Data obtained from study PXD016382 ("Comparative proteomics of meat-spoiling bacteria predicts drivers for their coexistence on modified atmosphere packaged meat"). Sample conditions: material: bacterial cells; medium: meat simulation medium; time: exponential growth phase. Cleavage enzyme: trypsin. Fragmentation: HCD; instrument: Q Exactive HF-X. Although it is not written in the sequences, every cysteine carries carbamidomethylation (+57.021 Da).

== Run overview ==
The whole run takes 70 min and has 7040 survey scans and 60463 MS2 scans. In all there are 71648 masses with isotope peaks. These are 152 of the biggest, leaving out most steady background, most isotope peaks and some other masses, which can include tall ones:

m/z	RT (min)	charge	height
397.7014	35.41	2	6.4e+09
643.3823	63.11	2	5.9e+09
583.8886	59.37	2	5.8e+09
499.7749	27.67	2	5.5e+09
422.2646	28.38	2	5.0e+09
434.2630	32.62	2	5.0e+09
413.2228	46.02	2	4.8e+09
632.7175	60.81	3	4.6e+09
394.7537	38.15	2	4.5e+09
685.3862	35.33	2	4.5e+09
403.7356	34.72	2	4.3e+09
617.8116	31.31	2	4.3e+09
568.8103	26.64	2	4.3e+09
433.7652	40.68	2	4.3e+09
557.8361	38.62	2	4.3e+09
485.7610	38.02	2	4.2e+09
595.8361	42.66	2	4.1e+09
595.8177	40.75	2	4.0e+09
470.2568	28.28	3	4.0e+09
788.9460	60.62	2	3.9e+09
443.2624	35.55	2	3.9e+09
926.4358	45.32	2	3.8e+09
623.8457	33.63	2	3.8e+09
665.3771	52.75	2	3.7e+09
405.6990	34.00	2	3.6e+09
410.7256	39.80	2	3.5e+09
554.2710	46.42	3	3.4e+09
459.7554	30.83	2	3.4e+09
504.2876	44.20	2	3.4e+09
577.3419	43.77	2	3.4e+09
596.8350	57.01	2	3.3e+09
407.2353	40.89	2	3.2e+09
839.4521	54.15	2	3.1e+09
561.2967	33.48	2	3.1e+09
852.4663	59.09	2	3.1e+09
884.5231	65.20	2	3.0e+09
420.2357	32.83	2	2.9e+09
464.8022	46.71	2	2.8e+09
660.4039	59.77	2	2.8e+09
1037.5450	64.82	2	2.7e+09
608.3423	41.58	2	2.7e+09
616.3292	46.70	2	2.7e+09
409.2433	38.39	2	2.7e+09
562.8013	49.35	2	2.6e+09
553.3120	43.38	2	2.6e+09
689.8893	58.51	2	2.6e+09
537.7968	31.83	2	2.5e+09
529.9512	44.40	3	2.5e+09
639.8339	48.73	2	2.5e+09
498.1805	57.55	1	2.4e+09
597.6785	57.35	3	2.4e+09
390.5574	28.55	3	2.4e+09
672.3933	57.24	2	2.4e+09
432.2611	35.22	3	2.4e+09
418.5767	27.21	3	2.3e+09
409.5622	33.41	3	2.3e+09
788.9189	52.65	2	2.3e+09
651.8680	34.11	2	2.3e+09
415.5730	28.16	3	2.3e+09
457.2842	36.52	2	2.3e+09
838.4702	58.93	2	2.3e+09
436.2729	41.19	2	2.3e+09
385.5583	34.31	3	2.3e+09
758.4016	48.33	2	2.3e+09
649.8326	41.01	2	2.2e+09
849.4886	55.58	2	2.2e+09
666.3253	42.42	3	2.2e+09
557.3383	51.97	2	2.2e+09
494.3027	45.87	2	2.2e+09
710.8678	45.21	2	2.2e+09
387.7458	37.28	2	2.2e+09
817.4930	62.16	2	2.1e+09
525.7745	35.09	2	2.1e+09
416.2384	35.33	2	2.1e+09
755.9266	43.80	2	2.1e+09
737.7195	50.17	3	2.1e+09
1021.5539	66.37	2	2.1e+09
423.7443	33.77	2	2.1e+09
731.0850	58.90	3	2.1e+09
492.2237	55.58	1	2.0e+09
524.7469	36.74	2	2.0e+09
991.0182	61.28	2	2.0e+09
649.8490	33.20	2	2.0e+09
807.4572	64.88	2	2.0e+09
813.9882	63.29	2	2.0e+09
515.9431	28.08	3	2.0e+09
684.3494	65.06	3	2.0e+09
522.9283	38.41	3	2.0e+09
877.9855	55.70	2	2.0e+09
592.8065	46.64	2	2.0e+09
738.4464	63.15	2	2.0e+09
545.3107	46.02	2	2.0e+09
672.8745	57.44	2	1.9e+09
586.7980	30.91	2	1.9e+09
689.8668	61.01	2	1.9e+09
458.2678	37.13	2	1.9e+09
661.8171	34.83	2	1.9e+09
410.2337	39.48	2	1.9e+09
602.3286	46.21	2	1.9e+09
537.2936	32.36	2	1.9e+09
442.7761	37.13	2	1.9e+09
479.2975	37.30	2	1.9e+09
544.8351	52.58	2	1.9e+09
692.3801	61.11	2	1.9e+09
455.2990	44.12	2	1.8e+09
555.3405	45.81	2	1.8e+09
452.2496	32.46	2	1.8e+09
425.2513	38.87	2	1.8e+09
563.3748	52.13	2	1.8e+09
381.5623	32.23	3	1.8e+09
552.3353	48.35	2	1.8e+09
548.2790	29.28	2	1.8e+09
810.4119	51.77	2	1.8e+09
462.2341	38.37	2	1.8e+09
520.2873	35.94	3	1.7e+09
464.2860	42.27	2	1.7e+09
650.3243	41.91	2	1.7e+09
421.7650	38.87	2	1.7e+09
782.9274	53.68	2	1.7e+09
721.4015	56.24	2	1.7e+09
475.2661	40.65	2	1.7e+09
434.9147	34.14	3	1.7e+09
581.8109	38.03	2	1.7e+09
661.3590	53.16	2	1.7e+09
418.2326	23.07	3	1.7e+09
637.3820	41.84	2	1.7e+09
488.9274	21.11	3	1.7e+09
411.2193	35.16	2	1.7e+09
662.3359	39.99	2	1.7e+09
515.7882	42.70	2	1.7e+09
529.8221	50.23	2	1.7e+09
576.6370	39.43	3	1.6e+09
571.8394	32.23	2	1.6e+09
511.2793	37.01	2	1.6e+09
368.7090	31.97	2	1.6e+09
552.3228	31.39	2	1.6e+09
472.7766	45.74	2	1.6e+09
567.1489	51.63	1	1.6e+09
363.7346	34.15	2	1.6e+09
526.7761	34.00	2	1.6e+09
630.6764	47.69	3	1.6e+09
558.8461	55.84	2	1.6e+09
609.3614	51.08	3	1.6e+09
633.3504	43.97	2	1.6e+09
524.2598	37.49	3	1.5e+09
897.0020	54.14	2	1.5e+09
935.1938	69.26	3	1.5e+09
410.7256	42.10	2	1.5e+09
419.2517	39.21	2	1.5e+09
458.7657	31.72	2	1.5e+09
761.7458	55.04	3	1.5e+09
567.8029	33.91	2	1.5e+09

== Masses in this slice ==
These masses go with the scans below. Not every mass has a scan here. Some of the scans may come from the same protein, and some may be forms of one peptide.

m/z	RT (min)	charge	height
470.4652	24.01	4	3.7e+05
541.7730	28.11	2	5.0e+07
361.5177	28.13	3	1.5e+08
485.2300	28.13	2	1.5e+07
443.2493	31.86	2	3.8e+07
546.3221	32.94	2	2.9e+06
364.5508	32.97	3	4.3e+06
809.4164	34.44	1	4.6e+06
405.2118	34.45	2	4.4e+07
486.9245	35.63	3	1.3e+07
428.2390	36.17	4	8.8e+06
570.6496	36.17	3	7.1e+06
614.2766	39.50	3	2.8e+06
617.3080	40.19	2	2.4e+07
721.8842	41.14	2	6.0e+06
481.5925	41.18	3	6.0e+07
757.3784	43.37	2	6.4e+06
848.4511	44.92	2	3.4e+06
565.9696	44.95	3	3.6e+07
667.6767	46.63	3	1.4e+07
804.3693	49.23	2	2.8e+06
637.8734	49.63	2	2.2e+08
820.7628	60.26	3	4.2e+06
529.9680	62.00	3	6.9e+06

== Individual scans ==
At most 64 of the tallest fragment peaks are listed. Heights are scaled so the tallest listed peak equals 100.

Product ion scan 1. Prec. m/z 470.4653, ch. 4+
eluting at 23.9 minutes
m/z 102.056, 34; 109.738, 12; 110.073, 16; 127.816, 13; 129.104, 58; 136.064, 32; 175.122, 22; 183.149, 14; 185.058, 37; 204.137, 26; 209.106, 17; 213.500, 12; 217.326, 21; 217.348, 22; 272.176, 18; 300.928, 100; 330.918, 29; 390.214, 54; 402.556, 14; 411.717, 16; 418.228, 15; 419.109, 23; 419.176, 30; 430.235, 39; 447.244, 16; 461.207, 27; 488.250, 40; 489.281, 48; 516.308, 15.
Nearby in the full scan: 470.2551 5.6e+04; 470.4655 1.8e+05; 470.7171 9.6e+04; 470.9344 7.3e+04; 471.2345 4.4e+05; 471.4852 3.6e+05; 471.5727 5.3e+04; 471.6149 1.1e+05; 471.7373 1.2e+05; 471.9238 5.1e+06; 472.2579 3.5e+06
Sequence: unknown

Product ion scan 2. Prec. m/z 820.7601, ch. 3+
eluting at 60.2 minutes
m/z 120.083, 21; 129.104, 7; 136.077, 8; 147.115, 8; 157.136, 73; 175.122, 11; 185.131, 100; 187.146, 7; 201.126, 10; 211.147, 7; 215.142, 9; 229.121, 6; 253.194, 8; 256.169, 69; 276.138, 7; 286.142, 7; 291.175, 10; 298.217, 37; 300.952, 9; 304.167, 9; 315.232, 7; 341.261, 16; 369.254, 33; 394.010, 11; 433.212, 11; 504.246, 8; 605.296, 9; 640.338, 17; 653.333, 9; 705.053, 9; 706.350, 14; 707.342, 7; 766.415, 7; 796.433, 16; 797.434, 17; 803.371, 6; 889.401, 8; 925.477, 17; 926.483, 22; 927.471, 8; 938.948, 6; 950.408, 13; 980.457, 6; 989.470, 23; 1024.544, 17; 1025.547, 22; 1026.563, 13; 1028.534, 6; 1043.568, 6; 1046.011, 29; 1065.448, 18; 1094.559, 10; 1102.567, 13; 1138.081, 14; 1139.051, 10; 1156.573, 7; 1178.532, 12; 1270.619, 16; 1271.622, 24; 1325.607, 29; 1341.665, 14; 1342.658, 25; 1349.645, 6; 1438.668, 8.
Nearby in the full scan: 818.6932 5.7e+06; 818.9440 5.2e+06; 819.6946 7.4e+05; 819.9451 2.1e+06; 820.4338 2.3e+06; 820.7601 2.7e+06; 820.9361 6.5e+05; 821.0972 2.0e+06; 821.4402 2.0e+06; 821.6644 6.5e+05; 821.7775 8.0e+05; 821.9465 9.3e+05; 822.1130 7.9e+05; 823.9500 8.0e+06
Sequence: ALAILTVSDHIFLDEDTTAEER with an M+1 precursor (99%)
From: Purine nucleoside phosphorylase DeoD-type (deoD, A0A1D2K8X1)
Fragment annotation:
- immonium F, 120.083
- a2, 157.136
- y1, 175.122
- b2, 185.131
- internal LT-CO, 187.146
- internal TV, 201.126
- internal LT, 215.142
- internal LD, 229.121
- b3, 256.169
- internal LAI, 298.217
- y2, 304.167
- a4, 341.261
- b4, 369.254
- y3, 433.212
- y4, 504.246
- y5, 605.296
- y6, 706.350
- y7-H2O, 803.371
- y15 2+, 889.401
- y16 2+, 938.948
- y8, 950.408
- y17-H2O 2+, 980.457
- y17 2+, 989.470
- y18 2+, 1046.011
- y9, 1065.448
- y19 2+, 1102.567
- y20 2+, 1138.081
- y10, 1178.532
- y11, 1325.607
- y12, 1438.668

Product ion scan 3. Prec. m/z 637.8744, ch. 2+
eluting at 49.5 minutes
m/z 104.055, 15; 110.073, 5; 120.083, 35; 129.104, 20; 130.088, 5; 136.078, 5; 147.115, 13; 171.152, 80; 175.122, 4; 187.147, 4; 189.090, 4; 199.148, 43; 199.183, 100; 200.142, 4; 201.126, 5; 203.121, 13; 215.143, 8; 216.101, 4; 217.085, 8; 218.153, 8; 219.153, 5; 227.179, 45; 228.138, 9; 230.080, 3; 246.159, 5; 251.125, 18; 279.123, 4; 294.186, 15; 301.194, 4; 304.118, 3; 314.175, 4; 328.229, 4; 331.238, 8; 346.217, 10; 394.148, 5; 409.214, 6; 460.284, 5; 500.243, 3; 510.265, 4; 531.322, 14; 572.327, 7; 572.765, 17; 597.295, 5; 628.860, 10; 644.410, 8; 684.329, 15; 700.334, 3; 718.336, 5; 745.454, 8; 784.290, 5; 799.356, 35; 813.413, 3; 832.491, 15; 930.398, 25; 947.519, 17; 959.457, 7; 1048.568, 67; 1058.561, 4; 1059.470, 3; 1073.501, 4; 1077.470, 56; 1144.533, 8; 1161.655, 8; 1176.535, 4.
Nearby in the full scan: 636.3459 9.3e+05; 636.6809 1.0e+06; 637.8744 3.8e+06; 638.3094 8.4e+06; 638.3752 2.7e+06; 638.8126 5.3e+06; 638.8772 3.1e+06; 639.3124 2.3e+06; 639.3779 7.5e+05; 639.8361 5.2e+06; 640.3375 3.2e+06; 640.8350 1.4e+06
Sequence: ILTDSTIAEIAK (99%)
From: Aldo/keto reductase (CNY62_03035, A0A1D2L5Q5)
Fragment annotation:
- y1-H2O, 129.104
- y1-NH3, 130.088
- y1, 147.115
- a2, 199.183
- y2-H2O, 200.142
- y2-NH3, 201.126
- y2, 218.153
- b2, 227.179
- internal TDS, 304.118
- internal IAE, 314.175
- b3, 328.229
- y3, 331.238
- y4, 460.284
- y5, 531.322
- y11-H2O 2+, 572.327
- y6, 644.410
- y7, 745.454
- y8, 832.491
- y9, 947.519
- y10, 1048.568
- y11, 1161.655
Probable second peptide in the scan: VVFMDSSTDFK [z=2] - b2 199.148, y2 294.186, b3 346.217, y3 409.214, y4 510.265, y5 597.295, y6 684.329, y7 799.356, y8 930.398, y9 1077.470, y10 1176.535

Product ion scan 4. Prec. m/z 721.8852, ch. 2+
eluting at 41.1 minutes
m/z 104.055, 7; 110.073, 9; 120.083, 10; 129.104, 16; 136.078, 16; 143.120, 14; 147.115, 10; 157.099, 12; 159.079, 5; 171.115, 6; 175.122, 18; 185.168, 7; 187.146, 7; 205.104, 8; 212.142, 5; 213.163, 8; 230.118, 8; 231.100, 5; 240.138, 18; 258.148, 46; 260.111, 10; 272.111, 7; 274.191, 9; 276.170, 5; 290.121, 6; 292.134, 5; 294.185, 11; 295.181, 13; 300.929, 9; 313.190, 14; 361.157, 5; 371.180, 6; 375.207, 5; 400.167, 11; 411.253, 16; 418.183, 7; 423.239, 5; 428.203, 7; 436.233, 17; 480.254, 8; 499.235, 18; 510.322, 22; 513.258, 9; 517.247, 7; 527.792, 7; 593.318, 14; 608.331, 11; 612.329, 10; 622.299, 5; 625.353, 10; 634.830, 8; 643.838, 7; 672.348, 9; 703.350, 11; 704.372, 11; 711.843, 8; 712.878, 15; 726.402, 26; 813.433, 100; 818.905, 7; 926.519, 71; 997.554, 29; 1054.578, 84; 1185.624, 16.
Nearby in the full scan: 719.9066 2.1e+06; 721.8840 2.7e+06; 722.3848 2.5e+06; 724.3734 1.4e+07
Sequence: VGTMGALSTDVHVR (99%)
From: Purine nucleoside phosphorylase DeoD-type (deoD, A0A1D2K8X1)
Fragment annotation:
- immonium M, 104.055
- immonium H, 110.073
- a2, 129.104
- b2, 157.099
- internal GT, 159.079
- y1, 175.122
- b3-H2O, 240.138
- b3, 258.148
- internal MGA, 260.111
- internal GTM-H2O, 272.111
- y2, 274.191
- internal GTM, 290.121
- internal TMGA, 361.157
- b4-H2O, 371.180
- y3, 411.253
- b5-H2O, 428.203
- b6-H2O, 499.235
- y4, 510.322
- b6, 517.247
- y10 2+, 527.792
- y11 2+, 593.318
- y5-NH3, 608.331
- b7-H2O, 612.329
- y5, 625.353
- b13 2+, 634.830
- y12 2+, 643.838
- y13 2+, 672.348
- prec-H2O 2+, 712.878
- y6, 726.402
- y7, 813.433
- y8, 926.519
- y9, 997.554
- y10, 1054.578
- y11, 1185.624

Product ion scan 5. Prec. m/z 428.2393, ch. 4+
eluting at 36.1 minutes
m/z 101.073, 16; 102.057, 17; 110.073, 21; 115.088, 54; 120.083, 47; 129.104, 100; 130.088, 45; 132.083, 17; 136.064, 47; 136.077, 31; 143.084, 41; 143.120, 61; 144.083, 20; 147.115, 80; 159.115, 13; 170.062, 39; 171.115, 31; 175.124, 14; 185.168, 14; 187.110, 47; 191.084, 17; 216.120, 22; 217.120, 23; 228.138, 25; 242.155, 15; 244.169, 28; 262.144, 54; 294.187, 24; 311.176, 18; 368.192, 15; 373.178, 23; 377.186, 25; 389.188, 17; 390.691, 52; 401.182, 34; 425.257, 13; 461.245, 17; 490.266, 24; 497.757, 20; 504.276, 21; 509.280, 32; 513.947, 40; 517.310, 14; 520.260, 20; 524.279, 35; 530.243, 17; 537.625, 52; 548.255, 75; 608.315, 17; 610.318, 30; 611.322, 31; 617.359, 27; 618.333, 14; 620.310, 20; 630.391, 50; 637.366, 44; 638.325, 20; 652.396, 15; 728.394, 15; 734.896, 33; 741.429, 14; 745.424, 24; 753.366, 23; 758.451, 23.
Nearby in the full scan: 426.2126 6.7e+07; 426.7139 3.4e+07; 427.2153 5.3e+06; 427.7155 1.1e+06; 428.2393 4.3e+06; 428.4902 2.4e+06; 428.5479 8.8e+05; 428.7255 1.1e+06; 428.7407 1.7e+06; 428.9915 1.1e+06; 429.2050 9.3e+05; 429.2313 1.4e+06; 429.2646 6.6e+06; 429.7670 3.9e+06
Sequence: VAASKEEHIQLLEDK (99%)
From: Putative oligoendopeptidase (BTBSAS_110032, A0A2X0QEI6)
Fragment annotation:
- immonium Q, 101.073
- immonium E, 102.057
- immonium H, 110.073
- y1-H2O, 129.104
- y1-NH3, 130.088
- a2, 143.120
- y1, 147.115
- b2, 171.115
- b3, 242.155
- y2, 262.144
- b4-H2O, 311.176
- y3-H2O, 373.178
- y12 3+, 490.266
- y4, 504.276
- y13 3+, 513.947
- y14 3+, 537.625
- y5, 617.359
- y10-H2O 2+, 618.333
- y6-NH3, 728.394
- y12 2+, 734.896
- y6, 745.424

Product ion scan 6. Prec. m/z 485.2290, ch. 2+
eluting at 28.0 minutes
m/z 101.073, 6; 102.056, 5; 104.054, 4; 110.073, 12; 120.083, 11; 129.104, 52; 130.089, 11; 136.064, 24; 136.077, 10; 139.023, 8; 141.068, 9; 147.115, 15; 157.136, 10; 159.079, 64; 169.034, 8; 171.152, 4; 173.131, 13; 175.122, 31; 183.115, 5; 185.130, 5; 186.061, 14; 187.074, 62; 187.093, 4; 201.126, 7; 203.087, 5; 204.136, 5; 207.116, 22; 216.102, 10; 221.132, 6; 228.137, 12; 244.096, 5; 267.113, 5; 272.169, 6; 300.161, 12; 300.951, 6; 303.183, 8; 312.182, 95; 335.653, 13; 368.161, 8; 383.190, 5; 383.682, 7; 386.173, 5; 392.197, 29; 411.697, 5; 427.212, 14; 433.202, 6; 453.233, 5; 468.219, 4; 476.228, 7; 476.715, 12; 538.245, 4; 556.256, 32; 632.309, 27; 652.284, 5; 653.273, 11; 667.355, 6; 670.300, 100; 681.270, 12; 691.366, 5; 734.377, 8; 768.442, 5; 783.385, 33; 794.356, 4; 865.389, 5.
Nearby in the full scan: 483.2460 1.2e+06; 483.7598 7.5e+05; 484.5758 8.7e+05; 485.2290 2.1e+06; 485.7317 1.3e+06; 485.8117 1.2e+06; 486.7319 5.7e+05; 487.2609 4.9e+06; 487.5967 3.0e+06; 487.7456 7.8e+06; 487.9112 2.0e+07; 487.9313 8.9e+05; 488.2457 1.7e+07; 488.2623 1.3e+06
Sequence: DALNEDHR (99%)
From: Aldo/keto reductase (CNY62_03035, A0A1D2L5Q5)
Fragment annotation:
- immonium E, 102.056
- immonium H, 110.073
- internal AL-CO, 157.136
- a2, 159.079
- y1, 175.122
- internal AL, 185.130
- b2, 187.074
- internal NE-CO, 216.102
- internal LN, 228.137
- internal NE, 244.096
- b3, 300.161
- y2, 312.182
- y5 2+, 335.653
- y6-H2O 2+, 383.190
- y6-NH3 2+, 383.682
- y6 2+, 392.197
- y3, 427.212
- prec-H2O 2+, 476.228
- prec-NH3 2+, 476.715
- y4-H2O, 538.245
- y4, 556.256
- y5-H2O, 652.284
- y5-NH3, 653.273
- y5, 670.300
- y6, 783.385

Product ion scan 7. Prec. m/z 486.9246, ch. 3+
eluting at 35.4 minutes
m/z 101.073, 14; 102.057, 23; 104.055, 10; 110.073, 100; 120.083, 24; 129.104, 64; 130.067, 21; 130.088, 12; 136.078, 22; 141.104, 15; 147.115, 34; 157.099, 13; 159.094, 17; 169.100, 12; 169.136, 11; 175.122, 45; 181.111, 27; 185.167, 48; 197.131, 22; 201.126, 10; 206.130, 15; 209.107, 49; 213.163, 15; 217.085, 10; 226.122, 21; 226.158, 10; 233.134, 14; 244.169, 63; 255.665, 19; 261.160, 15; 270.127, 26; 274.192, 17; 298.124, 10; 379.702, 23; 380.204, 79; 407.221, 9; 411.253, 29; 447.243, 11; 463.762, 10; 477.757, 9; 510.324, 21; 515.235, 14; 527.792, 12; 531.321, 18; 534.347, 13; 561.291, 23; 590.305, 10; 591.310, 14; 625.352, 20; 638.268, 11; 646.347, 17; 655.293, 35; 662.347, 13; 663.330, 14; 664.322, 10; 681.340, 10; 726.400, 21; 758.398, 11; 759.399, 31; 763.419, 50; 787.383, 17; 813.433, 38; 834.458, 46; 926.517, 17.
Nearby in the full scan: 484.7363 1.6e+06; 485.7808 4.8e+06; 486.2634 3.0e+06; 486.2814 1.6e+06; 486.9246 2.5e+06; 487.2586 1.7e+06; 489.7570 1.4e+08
Against scan 4, this peptide measures about 16.00 Da heavier. Recurring here: that scan's y2, y3, y4, y5, y6, y7, y8 and y10 2+.
Sequence: VGTM(+15.99)GALSTDVHVR (99%)
From: Purine nucleoside phosphorylase DeoD-type (deoD, A0A1D2K8X1)
Fragment annotation:
- immonium M, 104.055
- immonium H, 110.073
- a2, 129.104
- b2, 157.099
- y1, 175.122
- y3 2+, 206.130
- y4 2+, 255.665
- y2, 274.192
- y7 2+, 407.221
- y3, 411.253
- y8 2+, 463.762
- y4, 510.324
- b6-H2O, 515.235
- y10 2+, 527.792
- y5, 625.352
- y6, 726.400
- y7, 813.433
- y8, 926.517

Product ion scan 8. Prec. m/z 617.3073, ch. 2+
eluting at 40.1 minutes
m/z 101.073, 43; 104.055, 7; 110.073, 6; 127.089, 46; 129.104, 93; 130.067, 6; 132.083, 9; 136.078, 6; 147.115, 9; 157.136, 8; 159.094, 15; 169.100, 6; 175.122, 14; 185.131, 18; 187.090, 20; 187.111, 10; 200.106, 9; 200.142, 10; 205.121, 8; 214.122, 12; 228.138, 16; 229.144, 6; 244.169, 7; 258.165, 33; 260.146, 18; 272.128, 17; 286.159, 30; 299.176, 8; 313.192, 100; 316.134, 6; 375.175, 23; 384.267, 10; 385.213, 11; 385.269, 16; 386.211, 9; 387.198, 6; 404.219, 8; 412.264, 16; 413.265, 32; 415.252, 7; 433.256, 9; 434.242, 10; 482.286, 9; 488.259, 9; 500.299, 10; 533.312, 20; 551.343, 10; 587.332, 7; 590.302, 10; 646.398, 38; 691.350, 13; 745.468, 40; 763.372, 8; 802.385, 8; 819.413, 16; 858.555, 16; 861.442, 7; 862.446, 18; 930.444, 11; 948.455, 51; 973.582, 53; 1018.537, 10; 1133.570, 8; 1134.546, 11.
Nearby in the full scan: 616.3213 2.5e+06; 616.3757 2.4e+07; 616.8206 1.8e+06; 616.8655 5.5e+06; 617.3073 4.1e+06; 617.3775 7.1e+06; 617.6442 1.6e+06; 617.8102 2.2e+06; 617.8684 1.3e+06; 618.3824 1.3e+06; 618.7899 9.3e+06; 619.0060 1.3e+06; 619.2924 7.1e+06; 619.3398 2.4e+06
Sequence: VWEQTWQEK (99%)
From: Putative oligoendopeptidase (BTBSAS_110032, A0A2X0QEI6)
Fragment annotation:
- immonium Q, 101.073
- y1-H2O, 129.104
- y1, 147.115
- immonium W, 159.094
- a2, 258.165
- b2, 286.159
- y3-H2O, 386.211
- y3, 404.219
- y4, 590.302
- y5, 691.350
- y6-NH3, 802.385
- y6, 819.413
- y7-H2O, 930.444
- y7, 948.455
- y8, 1134.546
Probable second peptide in the scan: MKDIVIVSTAR [z=2] - y1 175.122, b2 260.146, b3 375.175, y4 434.242, b4 488.259, y5 533.312, b5 587.332, y6 646.398, y7 745.468, y8 858.555, y9 973.582

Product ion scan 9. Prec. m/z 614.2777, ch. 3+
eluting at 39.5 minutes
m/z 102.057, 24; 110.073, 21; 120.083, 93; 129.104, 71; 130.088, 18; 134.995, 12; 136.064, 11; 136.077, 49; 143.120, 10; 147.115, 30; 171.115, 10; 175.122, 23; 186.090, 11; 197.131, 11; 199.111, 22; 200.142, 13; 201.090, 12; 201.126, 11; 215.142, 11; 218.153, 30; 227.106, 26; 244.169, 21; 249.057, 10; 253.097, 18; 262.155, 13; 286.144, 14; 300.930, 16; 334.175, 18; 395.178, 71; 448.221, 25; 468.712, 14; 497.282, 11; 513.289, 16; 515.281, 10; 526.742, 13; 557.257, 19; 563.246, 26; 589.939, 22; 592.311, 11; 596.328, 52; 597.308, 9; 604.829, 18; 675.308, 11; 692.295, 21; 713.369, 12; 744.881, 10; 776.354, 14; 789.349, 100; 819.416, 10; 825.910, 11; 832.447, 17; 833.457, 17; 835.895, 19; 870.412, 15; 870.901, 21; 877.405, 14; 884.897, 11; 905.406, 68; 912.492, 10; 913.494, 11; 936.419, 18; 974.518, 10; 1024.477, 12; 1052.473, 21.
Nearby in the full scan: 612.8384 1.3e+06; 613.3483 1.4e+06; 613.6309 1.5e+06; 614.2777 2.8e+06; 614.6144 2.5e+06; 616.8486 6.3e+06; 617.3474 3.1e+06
Sequence: RPGGFCTEFPEDGESR (99%)
From: Putative oligoendopeptidase (BTBSAS_110032, A0A2X0QEI6)
Fragment annotation:
- immonium E, 102.057
- immonium F, 120.083
- y1, 175.122
- y2, 262.155
- y7 2+, 395.178
- y4, 448.221
- y8 2+, 468.712
- b5, 515.281
- b9 2+, 526.742
- y5, 563.246
- b6, 675.308
- y6, 692.295
- y7, 789.349
- a8, 877.405
- b8, 905.406
- y8, 936.419
- a9, 1024.477
- b9, 1052.473

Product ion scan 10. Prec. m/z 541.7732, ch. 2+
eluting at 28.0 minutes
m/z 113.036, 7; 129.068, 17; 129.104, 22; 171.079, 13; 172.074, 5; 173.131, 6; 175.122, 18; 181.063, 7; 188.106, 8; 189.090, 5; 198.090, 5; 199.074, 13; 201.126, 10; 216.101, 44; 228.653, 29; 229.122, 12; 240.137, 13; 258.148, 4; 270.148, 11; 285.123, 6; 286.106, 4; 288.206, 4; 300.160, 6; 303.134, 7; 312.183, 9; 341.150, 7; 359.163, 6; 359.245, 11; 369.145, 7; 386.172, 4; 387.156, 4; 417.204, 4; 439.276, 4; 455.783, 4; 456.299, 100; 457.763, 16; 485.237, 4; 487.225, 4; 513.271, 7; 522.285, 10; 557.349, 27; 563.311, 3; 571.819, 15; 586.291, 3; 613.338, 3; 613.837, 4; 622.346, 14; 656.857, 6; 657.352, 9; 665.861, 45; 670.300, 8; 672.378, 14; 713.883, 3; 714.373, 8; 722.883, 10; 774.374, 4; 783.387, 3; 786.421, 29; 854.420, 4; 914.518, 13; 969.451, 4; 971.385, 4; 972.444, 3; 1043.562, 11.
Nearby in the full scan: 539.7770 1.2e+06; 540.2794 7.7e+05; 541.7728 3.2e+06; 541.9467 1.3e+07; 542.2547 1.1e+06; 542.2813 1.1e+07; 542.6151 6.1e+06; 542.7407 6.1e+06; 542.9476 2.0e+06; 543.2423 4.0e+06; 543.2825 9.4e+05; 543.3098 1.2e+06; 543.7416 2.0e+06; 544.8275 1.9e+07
Against scan 6, this peptide measures about 113.09 Da heavier. The two peak together, so the shorter may have broken off the longer in the ion source. Shared peaks include that scan's y1, y2, y5 and y6. Moved by the same mass: that scan's b2 to 300.160 (b3 here).
Sequence: IDALNEDHR (90%)
From: Aldo/keto reductase (CNY62_03035, A0A1D2L5Q5)
Fragment annotation:
- y1, 175.122
- a2, 201.126
- b2, 229.122
- b3, 300.160
- y2, 312.183
- y5, 670.300
- y6, 783.387
- y7, 854.420
- y8, 969.451

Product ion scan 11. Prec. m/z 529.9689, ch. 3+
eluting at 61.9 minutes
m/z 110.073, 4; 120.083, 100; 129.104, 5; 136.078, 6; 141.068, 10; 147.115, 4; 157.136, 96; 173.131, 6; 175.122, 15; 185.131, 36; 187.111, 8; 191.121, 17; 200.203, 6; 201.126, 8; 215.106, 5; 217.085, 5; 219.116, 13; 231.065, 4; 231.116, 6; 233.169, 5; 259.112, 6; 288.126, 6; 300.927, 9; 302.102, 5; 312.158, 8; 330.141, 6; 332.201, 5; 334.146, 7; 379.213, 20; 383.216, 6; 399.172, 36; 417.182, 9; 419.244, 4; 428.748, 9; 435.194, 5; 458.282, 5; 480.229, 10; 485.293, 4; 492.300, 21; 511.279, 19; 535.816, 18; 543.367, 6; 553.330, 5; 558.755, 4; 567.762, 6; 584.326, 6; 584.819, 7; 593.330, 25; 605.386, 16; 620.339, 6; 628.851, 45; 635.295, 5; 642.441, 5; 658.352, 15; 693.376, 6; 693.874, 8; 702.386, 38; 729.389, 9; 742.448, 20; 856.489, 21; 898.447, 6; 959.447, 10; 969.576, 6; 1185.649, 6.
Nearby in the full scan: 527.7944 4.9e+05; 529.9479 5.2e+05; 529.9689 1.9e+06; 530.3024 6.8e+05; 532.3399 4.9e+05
Sequence: ALFADTLNHLIGFR (99%)
From: Putative oligoendopeptidase (BTBSAS_110032, A0A2X0QEI6)
Fragment annotation:
- immonium H, 110.073
- immonium F, 120.083
- a2, 157.136
- y1, 175.122
- b2, 185.131
- internal FA-CO, 191.121
- internal DT, 217.085
- internal FA, 219.116
- b3, 332.201
- internal FAD, 334.146
- y3, 379.213
- y7 2+, 428.748
- internal FADT, 435.194
- y8 2+, 485.293
- y4, 492.300
- y9 2+, 535.816
- y10-H2O 2+, 584.326
- y10-NH3 2+, 584.819
- y10 2+, 593.330
- y5, 605.386
- y11-NH3 2+, 620.339
- y11 2+, 628.851
- y12-H2O 2+, 693.376
- y12-NH3 2+, 693.874
- y12 2+, 702.386
- y6, 742.448
- y7, 856.489
- y8, 969.576
- y10, 1185.649

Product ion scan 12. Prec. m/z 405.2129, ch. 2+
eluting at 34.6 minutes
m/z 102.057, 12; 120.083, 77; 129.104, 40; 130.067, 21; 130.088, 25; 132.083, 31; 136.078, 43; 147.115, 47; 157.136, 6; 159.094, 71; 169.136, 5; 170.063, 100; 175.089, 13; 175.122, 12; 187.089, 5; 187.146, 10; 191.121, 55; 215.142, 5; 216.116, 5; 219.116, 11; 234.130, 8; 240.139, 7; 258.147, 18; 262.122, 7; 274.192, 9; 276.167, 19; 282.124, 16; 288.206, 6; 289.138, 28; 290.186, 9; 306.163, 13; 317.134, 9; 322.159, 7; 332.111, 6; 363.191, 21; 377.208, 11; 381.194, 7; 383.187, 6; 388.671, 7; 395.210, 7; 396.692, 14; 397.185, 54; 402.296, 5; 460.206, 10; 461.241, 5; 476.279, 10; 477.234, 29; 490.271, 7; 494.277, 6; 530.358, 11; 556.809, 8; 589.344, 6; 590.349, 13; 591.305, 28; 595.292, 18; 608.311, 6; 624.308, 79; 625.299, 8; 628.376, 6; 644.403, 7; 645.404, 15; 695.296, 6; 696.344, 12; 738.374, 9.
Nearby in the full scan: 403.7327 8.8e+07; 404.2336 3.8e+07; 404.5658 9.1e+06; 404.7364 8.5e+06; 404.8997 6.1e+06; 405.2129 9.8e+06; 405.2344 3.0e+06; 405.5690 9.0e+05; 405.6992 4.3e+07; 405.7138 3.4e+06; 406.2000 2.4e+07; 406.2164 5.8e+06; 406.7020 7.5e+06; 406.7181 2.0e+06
Sequence: AFDESLK (95%)
From: Aldo/keto reductase (CNY62_03035, A0A1D2L5Q5)
Fragment annotation:
- immonium E, 102.057
- immonium F, 120.083
- y1-H2O, 129.104
- y1-NH3, 130.088
- y1, 147.115
- a2, 191.121
- b2, 219.116
- internal DES, 332.111
- prec-NH3 2+, 396.692
- y4, 476.279
- y5, 591.305
- y6, 738.374

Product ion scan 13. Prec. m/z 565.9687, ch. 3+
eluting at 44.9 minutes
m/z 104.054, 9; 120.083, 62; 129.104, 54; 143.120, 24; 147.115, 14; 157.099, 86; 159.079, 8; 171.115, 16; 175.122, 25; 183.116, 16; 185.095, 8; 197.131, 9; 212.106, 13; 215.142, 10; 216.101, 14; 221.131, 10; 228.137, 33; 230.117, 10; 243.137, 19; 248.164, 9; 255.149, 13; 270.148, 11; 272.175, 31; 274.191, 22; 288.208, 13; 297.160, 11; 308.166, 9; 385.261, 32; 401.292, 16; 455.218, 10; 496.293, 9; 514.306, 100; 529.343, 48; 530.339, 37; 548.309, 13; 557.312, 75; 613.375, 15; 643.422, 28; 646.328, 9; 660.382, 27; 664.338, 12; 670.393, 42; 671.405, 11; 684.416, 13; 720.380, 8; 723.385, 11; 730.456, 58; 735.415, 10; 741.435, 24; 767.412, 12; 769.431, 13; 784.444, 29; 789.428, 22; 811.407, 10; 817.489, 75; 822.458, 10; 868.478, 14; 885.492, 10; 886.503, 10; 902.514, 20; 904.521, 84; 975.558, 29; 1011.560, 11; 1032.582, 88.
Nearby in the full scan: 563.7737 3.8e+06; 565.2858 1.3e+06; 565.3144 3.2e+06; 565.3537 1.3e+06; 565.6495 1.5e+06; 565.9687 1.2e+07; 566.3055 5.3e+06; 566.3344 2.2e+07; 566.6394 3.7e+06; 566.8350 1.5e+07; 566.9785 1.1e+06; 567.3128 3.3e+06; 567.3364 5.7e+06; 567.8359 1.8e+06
Sequence: FKDTATFTNGVEIPR (99%)
From: Aldo/keto reductase (CNY62_03035, A0A1D2L5Q5)
Fragment annotation:
- immonium F, 120.083
- y1, 175.122
- y2-NH3, 255.149
- y2, 272.175
- y3, 385.261
- y4-H2O, 496.293
- y4, 514.306
- y5, 613.375
- b6-H2O, 646.328
- b6, 664.338
- y6, 670.393
- y7-NH3, 767.412
- y7, 784.444
- b7, 811.407
- y8, 885.492
- y8 isotope, 886.503
Probable second peptide in the scan: VGASSSIELIR [z=2] - b2 157.099, b3 228.137, y2 288.208, y3 401.292, y4 530.339, y5 643.422, y6 730.456, y7 817.489, y8 904.521, y9 975.558, y10 1032.582

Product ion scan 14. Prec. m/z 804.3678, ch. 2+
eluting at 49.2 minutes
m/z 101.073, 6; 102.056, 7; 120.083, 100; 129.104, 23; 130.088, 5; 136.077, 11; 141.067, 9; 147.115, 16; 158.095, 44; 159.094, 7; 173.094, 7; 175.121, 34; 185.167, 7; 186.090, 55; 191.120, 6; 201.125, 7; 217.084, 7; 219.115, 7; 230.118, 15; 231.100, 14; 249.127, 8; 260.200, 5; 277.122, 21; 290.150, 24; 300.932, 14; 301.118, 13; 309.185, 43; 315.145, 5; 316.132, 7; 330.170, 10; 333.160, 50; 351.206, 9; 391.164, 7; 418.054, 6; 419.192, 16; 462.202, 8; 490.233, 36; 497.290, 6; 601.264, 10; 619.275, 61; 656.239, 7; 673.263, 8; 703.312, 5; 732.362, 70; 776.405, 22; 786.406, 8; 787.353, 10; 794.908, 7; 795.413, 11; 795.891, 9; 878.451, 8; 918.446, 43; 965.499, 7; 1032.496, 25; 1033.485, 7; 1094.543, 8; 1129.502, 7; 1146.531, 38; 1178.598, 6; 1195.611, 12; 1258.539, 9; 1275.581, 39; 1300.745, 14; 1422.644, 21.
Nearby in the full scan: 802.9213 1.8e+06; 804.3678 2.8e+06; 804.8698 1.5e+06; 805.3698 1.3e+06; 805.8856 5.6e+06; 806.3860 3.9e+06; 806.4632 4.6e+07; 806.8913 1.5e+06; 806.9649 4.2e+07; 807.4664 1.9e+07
Sequence: NAFENNWIEAEDR (99%)
From: Putative oligoendopeptidase (BTBSAS_110032, A0A2X0QEI6)
Fragment annotation:
- immonium E, 102.056
- immonium F, 120.083
- a2, 158.095
- immonium W, 159.094
- y1, 175.121
- b2, 186.090
- internal AF-CO, 191.120
- internal AF, 219.115
- internal FE-CO, 249.127
- internal FE, 277.122
- y2, 290.150
- b3-H2O, 315.145
- b3-NH3, 316.132
- b3, 333.160
- internal FEN, 391.164
- y3, 419.192
- b4, 462.202
- y4, 490.233
- y5-H2O, 601.264
- y5, 619.275
- b6-NH3, 673.263
- y11-NH3 2+, 703.312
- y6, 732.362
- y7, 918.446
- y8, 1032.496
- y9-NH3, 1129.502
- y9, 1146.531
- y10-NH3, 1258.539
- y10, 1275.581
- y11, 1422.644

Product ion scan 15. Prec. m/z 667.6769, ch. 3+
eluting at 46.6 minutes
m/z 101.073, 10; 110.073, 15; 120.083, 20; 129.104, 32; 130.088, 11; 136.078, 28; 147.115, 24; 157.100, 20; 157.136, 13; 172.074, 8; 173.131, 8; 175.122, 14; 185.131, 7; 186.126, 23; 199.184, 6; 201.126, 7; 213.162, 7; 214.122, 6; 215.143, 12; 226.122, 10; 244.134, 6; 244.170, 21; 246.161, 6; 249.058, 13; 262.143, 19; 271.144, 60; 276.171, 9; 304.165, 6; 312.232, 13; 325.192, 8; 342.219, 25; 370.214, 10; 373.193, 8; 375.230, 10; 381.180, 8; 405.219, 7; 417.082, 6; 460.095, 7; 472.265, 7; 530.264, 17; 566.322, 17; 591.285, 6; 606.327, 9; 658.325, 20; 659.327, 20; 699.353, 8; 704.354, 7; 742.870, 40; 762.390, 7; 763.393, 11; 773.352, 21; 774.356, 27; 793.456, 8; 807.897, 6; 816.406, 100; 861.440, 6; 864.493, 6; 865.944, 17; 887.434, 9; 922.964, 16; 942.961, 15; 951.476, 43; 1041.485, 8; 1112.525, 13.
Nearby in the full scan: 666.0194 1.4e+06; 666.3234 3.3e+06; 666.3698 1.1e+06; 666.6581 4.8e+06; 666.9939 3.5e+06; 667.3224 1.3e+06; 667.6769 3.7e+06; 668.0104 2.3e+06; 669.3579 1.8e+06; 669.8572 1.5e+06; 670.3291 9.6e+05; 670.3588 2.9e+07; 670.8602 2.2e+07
Sequence: VGNVFSADRFYNQQLDK (99%)
From: Purine nucleoside phosphorylase DeoD-type (deoD, A0A1D2K8X1)
Fragment annotation:
- immonium Q, 101.073
- immonium F, 120.083
- a2, 129.104
- y1-NH3, 130.088
- immonium Y, 136.078
- y1, 147.115
- b2, 157.100
- internal GN, 172.074
- internal NV-CO, 186.126
- internal NV, 214.122
- y2-H2O, 244.134
- y2, 262.143
- b3, 271.144
- a4, 342.219
- b4, 370.214
- y3, 375.230
- internal VFSA, 405.219
- y9 2+, 606.327
- b7-NH3, 658.325
- y11 2+, 699.353
- y12 2+, 742.870
- b8-NH3, 773.352
- y13-NH3 2+, 807.897
- y13 2+, 816.406
- b15-H2O 2+, 861.440
- y14 2+, 865.944
- y15 2+, 922.964
- y16-NH3 2+, 942.961
- y16 2+, 951.476

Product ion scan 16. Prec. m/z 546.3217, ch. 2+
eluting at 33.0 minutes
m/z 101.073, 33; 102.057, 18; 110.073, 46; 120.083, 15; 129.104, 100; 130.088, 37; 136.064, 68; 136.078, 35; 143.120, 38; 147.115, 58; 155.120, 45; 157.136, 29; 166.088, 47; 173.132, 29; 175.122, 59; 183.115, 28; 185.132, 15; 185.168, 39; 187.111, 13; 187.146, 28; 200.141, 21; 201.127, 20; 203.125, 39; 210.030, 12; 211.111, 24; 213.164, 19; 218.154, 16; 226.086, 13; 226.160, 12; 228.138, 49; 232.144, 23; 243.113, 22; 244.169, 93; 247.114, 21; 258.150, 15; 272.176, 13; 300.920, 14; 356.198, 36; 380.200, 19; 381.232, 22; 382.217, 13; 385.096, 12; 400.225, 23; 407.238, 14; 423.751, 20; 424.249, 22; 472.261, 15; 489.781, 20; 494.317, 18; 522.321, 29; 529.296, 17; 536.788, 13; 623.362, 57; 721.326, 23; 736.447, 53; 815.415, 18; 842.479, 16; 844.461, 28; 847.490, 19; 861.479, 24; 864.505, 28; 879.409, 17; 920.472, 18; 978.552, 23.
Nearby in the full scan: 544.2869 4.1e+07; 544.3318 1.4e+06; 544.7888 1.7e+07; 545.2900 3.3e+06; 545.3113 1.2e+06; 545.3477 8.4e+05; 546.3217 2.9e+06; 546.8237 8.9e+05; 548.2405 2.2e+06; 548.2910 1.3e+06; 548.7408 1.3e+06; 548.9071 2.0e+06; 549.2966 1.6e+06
Sequence: INQIELHPK (99%)
From: Aldo/keto reductase (CNY62_03035, A0A1D2L5Q5)
Fragment annotation:
- immonium Q, 101.073
- immonium E, 102.057
- immonium H, 110.073
- y1-H2O, 129.104
- y1-NH3, 130.088
- y1, 147.115
- a2, 200.141
- b2-NH3, 211.111
- y2-H2O, 226.160
- b2, 228.138
- y2, 244.169
- b3, 356.198
- internal ELH, 380.200
- y3, 381.232
- y7-H2O 2+, 423.751
- y7-NH3 2+, 424.249
- y8 2+, 489.781
- y4, 494.317
- y5, 623.362
- y6, 736.447
- y7, 864.505
- y8, 978.552

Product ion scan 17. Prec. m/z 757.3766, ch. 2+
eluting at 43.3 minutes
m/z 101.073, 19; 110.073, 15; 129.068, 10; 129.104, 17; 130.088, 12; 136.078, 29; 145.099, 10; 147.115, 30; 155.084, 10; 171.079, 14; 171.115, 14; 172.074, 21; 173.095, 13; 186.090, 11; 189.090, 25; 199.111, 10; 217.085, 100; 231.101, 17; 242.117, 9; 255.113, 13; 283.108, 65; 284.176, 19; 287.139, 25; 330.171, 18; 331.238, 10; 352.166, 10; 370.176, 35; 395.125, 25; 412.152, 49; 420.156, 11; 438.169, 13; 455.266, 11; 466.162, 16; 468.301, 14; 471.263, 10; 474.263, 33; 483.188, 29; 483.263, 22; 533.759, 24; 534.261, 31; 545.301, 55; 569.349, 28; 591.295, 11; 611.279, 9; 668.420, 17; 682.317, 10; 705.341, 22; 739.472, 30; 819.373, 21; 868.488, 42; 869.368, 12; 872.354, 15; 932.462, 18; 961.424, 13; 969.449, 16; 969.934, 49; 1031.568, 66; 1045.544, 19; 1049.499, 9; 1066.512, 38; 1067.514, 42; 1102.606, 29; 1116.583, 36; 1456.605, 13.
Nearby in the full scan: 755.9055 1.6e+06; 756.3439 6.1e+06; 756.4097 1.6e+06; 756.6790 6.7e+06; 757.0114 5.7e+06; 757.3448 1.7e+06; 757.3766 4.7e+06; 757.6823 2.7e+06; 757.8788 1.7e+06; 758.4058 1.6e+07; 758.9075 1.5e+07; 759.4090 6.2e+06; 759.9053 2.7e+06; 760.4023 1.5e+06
Sequence: D(-18.01)GQEAYEAVTHALK (85%)
From: Aldo/keto reductase (CNY62_03035, A0A1D2L5Q5)
Fragment annotation:
- immonium Q, 101.073
- immonium H, 110.073
- y1-H2O, 129.104
- y1-NH3, 130.088
- immonium Y, 136.078
- y1, 147.115
- a3, 255.113
- b3, 283.108
- y3, 331.238
- b4-NH3, 395.125
- b4, 412.152
- b5-NH3, 466.162
- y4, 468.301
- b5, 483.188
- y5, 569.349
- y6, 668.420
- y9, 1031.568
- y10, 1102.606

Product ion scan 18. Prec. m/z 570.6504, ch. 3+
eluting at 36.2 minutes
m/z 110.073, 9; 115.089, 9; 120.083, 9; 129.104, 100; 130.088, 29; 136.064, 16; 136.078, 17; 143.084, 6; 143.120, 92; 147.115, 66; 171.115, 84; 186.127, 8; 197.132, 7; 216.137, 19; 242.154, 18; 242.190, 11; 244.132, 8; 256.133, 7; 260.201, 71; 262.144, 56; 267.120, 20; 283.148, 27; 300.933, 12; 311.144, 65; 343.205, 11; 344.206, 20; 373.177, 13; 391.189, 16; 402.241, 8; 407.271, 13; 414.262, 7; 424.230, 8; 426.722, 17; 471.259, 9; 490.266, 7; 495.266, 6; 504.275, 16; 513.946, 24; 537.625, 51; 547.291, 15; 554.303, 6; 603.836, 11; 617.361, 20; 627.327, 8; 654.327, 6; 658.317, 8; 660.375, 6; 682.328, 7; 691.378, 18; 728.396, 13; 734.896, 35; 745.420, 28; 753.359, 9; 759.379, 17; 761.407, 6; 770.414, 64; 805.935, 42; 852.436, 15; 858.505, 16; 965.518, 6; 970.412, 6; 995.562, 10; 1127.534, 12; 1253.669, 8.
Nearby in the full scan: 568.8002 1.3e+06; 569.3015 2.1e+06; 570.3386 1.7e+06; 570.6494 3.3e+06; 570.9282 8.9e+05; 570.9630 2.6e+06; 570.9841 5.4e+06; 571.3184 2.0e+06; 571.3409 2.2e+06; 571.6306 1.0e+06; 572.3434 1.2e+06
The same neutral mass as scan 5, at another charge and at about the same time. Shared peaks include scan 5's y2, y4, y5, y6, y12 2+, y12 3+, y13 3+ and y14 3+.
Sequence: VAASKEEHIQLLEDK (99%)
From: Putative oligoendopeptidase (BTBSAS_110032, A0A2X0QEI6)
Fragment annotation:
- immonium H, 110.073
- internal AA-CO, 115.089
- y1-H2O, 129.104
- y1-NH3, 130.088
- internal AA, 143.084
- a2, 143.120
- y1, 147.115
- b2, 171.115
- internal SK, 216.137
- b3, 242.154
- y2-H2O, 244.132
- y2, 262.144
- y3-H2O, 373.177
- y3, 391.189
- b8 2+, 426.722
- y12 3+, 490.266
- y4, 504.275
- y13 3+, 513.946
- y14 3+, 537.625
- b10 2+, 547.291
- b11 2+, 603.836
- y5, 617.361
- y10 2+, 627.327
- b12 2+, 660.375
- y11 2+, 691.378
- y6-NH3, 728.396
- y12 2+, 734.896
- y6, 745.420
- y13-H2O 2+, 761.407
- y13 2+, 770.414
- y14 2+, 805.935
- b8, 852.436
- y7, 858.505
- b9, 965.518
- y8, 995.562

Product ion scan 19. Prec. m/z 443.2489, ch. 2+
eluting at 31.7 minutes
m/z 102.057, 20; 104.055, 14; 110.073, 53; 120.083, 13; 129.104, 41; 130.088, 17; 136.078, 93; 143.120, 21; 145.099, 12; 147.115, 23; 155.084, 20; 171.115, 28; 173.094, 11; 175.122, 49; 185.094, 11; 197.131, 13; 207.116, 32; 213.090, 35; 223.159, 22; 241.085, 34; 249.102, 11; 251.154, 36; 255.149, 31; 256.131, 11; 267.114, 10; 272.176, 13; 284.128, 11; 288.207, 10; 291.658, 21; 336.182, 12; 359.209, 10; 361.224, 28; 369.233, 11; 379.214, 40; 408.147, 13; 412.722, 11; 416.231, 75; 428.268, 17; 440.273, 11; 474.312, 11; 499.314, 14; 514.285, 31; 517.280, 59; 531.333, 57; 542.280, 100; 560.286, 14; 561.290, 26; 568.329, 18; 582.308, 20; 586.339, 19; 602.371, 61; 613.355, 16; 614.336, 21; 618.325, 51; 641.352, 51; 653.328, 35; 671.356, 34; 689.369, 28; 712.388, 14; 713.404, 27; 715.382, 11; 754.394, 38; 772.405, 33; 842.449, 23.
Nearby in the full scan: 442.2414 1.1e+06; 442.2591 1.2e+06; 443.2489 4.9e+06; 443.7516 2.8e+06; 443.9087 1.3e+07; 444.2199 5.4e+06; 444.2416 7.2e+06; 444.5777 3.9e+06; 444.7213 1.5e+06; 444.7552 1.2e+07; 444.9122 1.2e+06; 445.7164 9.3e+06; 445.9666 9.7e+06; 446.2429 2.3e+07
Sequence: ATE(-18.01)AGLSVR (85%) / AT(-18.01)EAGLSVR (5%)
The peaks do not settle the modification site.
From: Purine nucleoside phosphorylase DeoD-type (deoD, A0A1D2K8X1)
Fragment annotation, assuming the first:
- a2, 145.099
- b2-H2O, 155.084
- b2, 173.094
- y1, 175.122
- a3, 256.131
- b3, 284.128
- y3, 361.224
- y4, 474.312
- y5, 531.333
- y6, 602.371
- y7, 713.404

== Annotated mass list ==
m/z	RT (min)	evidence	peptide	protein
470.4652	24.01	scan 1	unassigned	-
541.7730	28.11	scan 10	IDALNEDHR	Aldo/keto reductase (A0A1D2L5Q5)
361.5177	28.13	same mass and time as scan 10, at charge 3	IDALNEDHR	Aldo/keto reductase (A0A1D2L5Q5)
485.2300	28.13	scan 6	DALNEDHR	Aldo/keto reductase (A0A1D2L5Q5)
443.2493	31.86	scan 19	ATE(-18.01)AGLSVR (site uncertain)	deoD
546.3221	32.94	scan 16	INQIELHPK	Aldo/keto reductase (A0A1D2L5Q5)
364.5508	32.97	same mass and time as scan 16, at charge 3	INQIELHPK	Aldo/keto reductase (A0A1D2L5Q5)
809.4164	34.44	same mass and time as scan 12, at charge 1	AFDESLK	Aldo/keto reductase (A0A1D2L5Q5)
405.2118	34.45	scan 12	AFDESLK	Aldo/keto reductase (A0A1D2L5Q5)
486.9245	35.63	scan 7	VGTM(+15.99)GALSTDVHVR	deoD
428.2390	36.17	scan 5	VAASKEEHIQLLEDK	Putative oligoendopeptidase (A0A2X0QEI6)
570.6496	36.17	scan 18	VAASKEEHIQLLEDK	Putative oligoendopeptidase (A0A2X0QEI6)
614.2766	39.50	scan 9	RPGGFCTEFPEDGESR	Putative oligoendopeptidase (A0A2X0QEI6)
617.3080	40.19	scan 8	VWEQTWQEK	Putative oligoendopeptidase (A0A2X0QEI6)
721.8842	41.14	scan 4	VGTMGALSTDVHVR	deoD
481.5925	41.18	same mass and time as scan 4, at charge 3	VGTMGALSTDVHVR	deoD
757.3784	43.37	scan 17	D(-18.01)GQEAYEAVTHALK	Aldo/keto reductase (A0A1D2L5Q5)
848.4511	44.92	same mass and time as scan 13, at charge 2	FKDTATFTNGVEIPR	Aldo/keto reductase (A0A1D2L5Q5)
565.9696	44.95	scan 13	FKDTATFTNGVEIPR	Aldo/keto reductase (A0A1D2L5Q5)
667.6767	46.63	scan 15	VGNVFSADRFYNQQLDK	deoD
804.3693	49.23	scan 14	NAFENNWIEAEDR	Putative oligoendopeptidase (A0A2X0QEI6)
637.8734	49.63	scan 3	ILTDSTIAEIAK	Aldo/keto reductase (A0A1D2L5Q5)
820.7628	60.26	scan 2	ALAILTVSDHIFLDEDTTAEER with an M+1 precursor	deoD
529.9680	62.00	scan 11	ALFADTLNHLIGFR	Putative oligoendopeptidase (A0A2X0QEI6)

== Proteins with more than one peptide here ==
- Scans 2, 4, 7, 15 and 19: 4 peptides of Purine nucleoside phosphorylase DeoD-type (deoD, A0A1D2K8X1). These scans cover residues 88-101, 142-167 and 196-217 of its 235 residues.
- Scans 3, 6, 10, 12, 13, 16 and 17: 7 peptides of Aldo/keto reductase (CNY62_03035, A0A1D2L5Q5). These scans cover residues 3-17, 27-40, 91-97, 159-167, 195-206 and 256-264 of its 274 residues.
- Scans 5, 8, 9, 11, 14 and 18: 5 peptides of Putative oligoendopeptidase (BTBSAS_110032, A0A2X0QEI6). These scans cover residues 215-223, 225-238, 338-350, 354-369 and 430-444 of its 595 residues.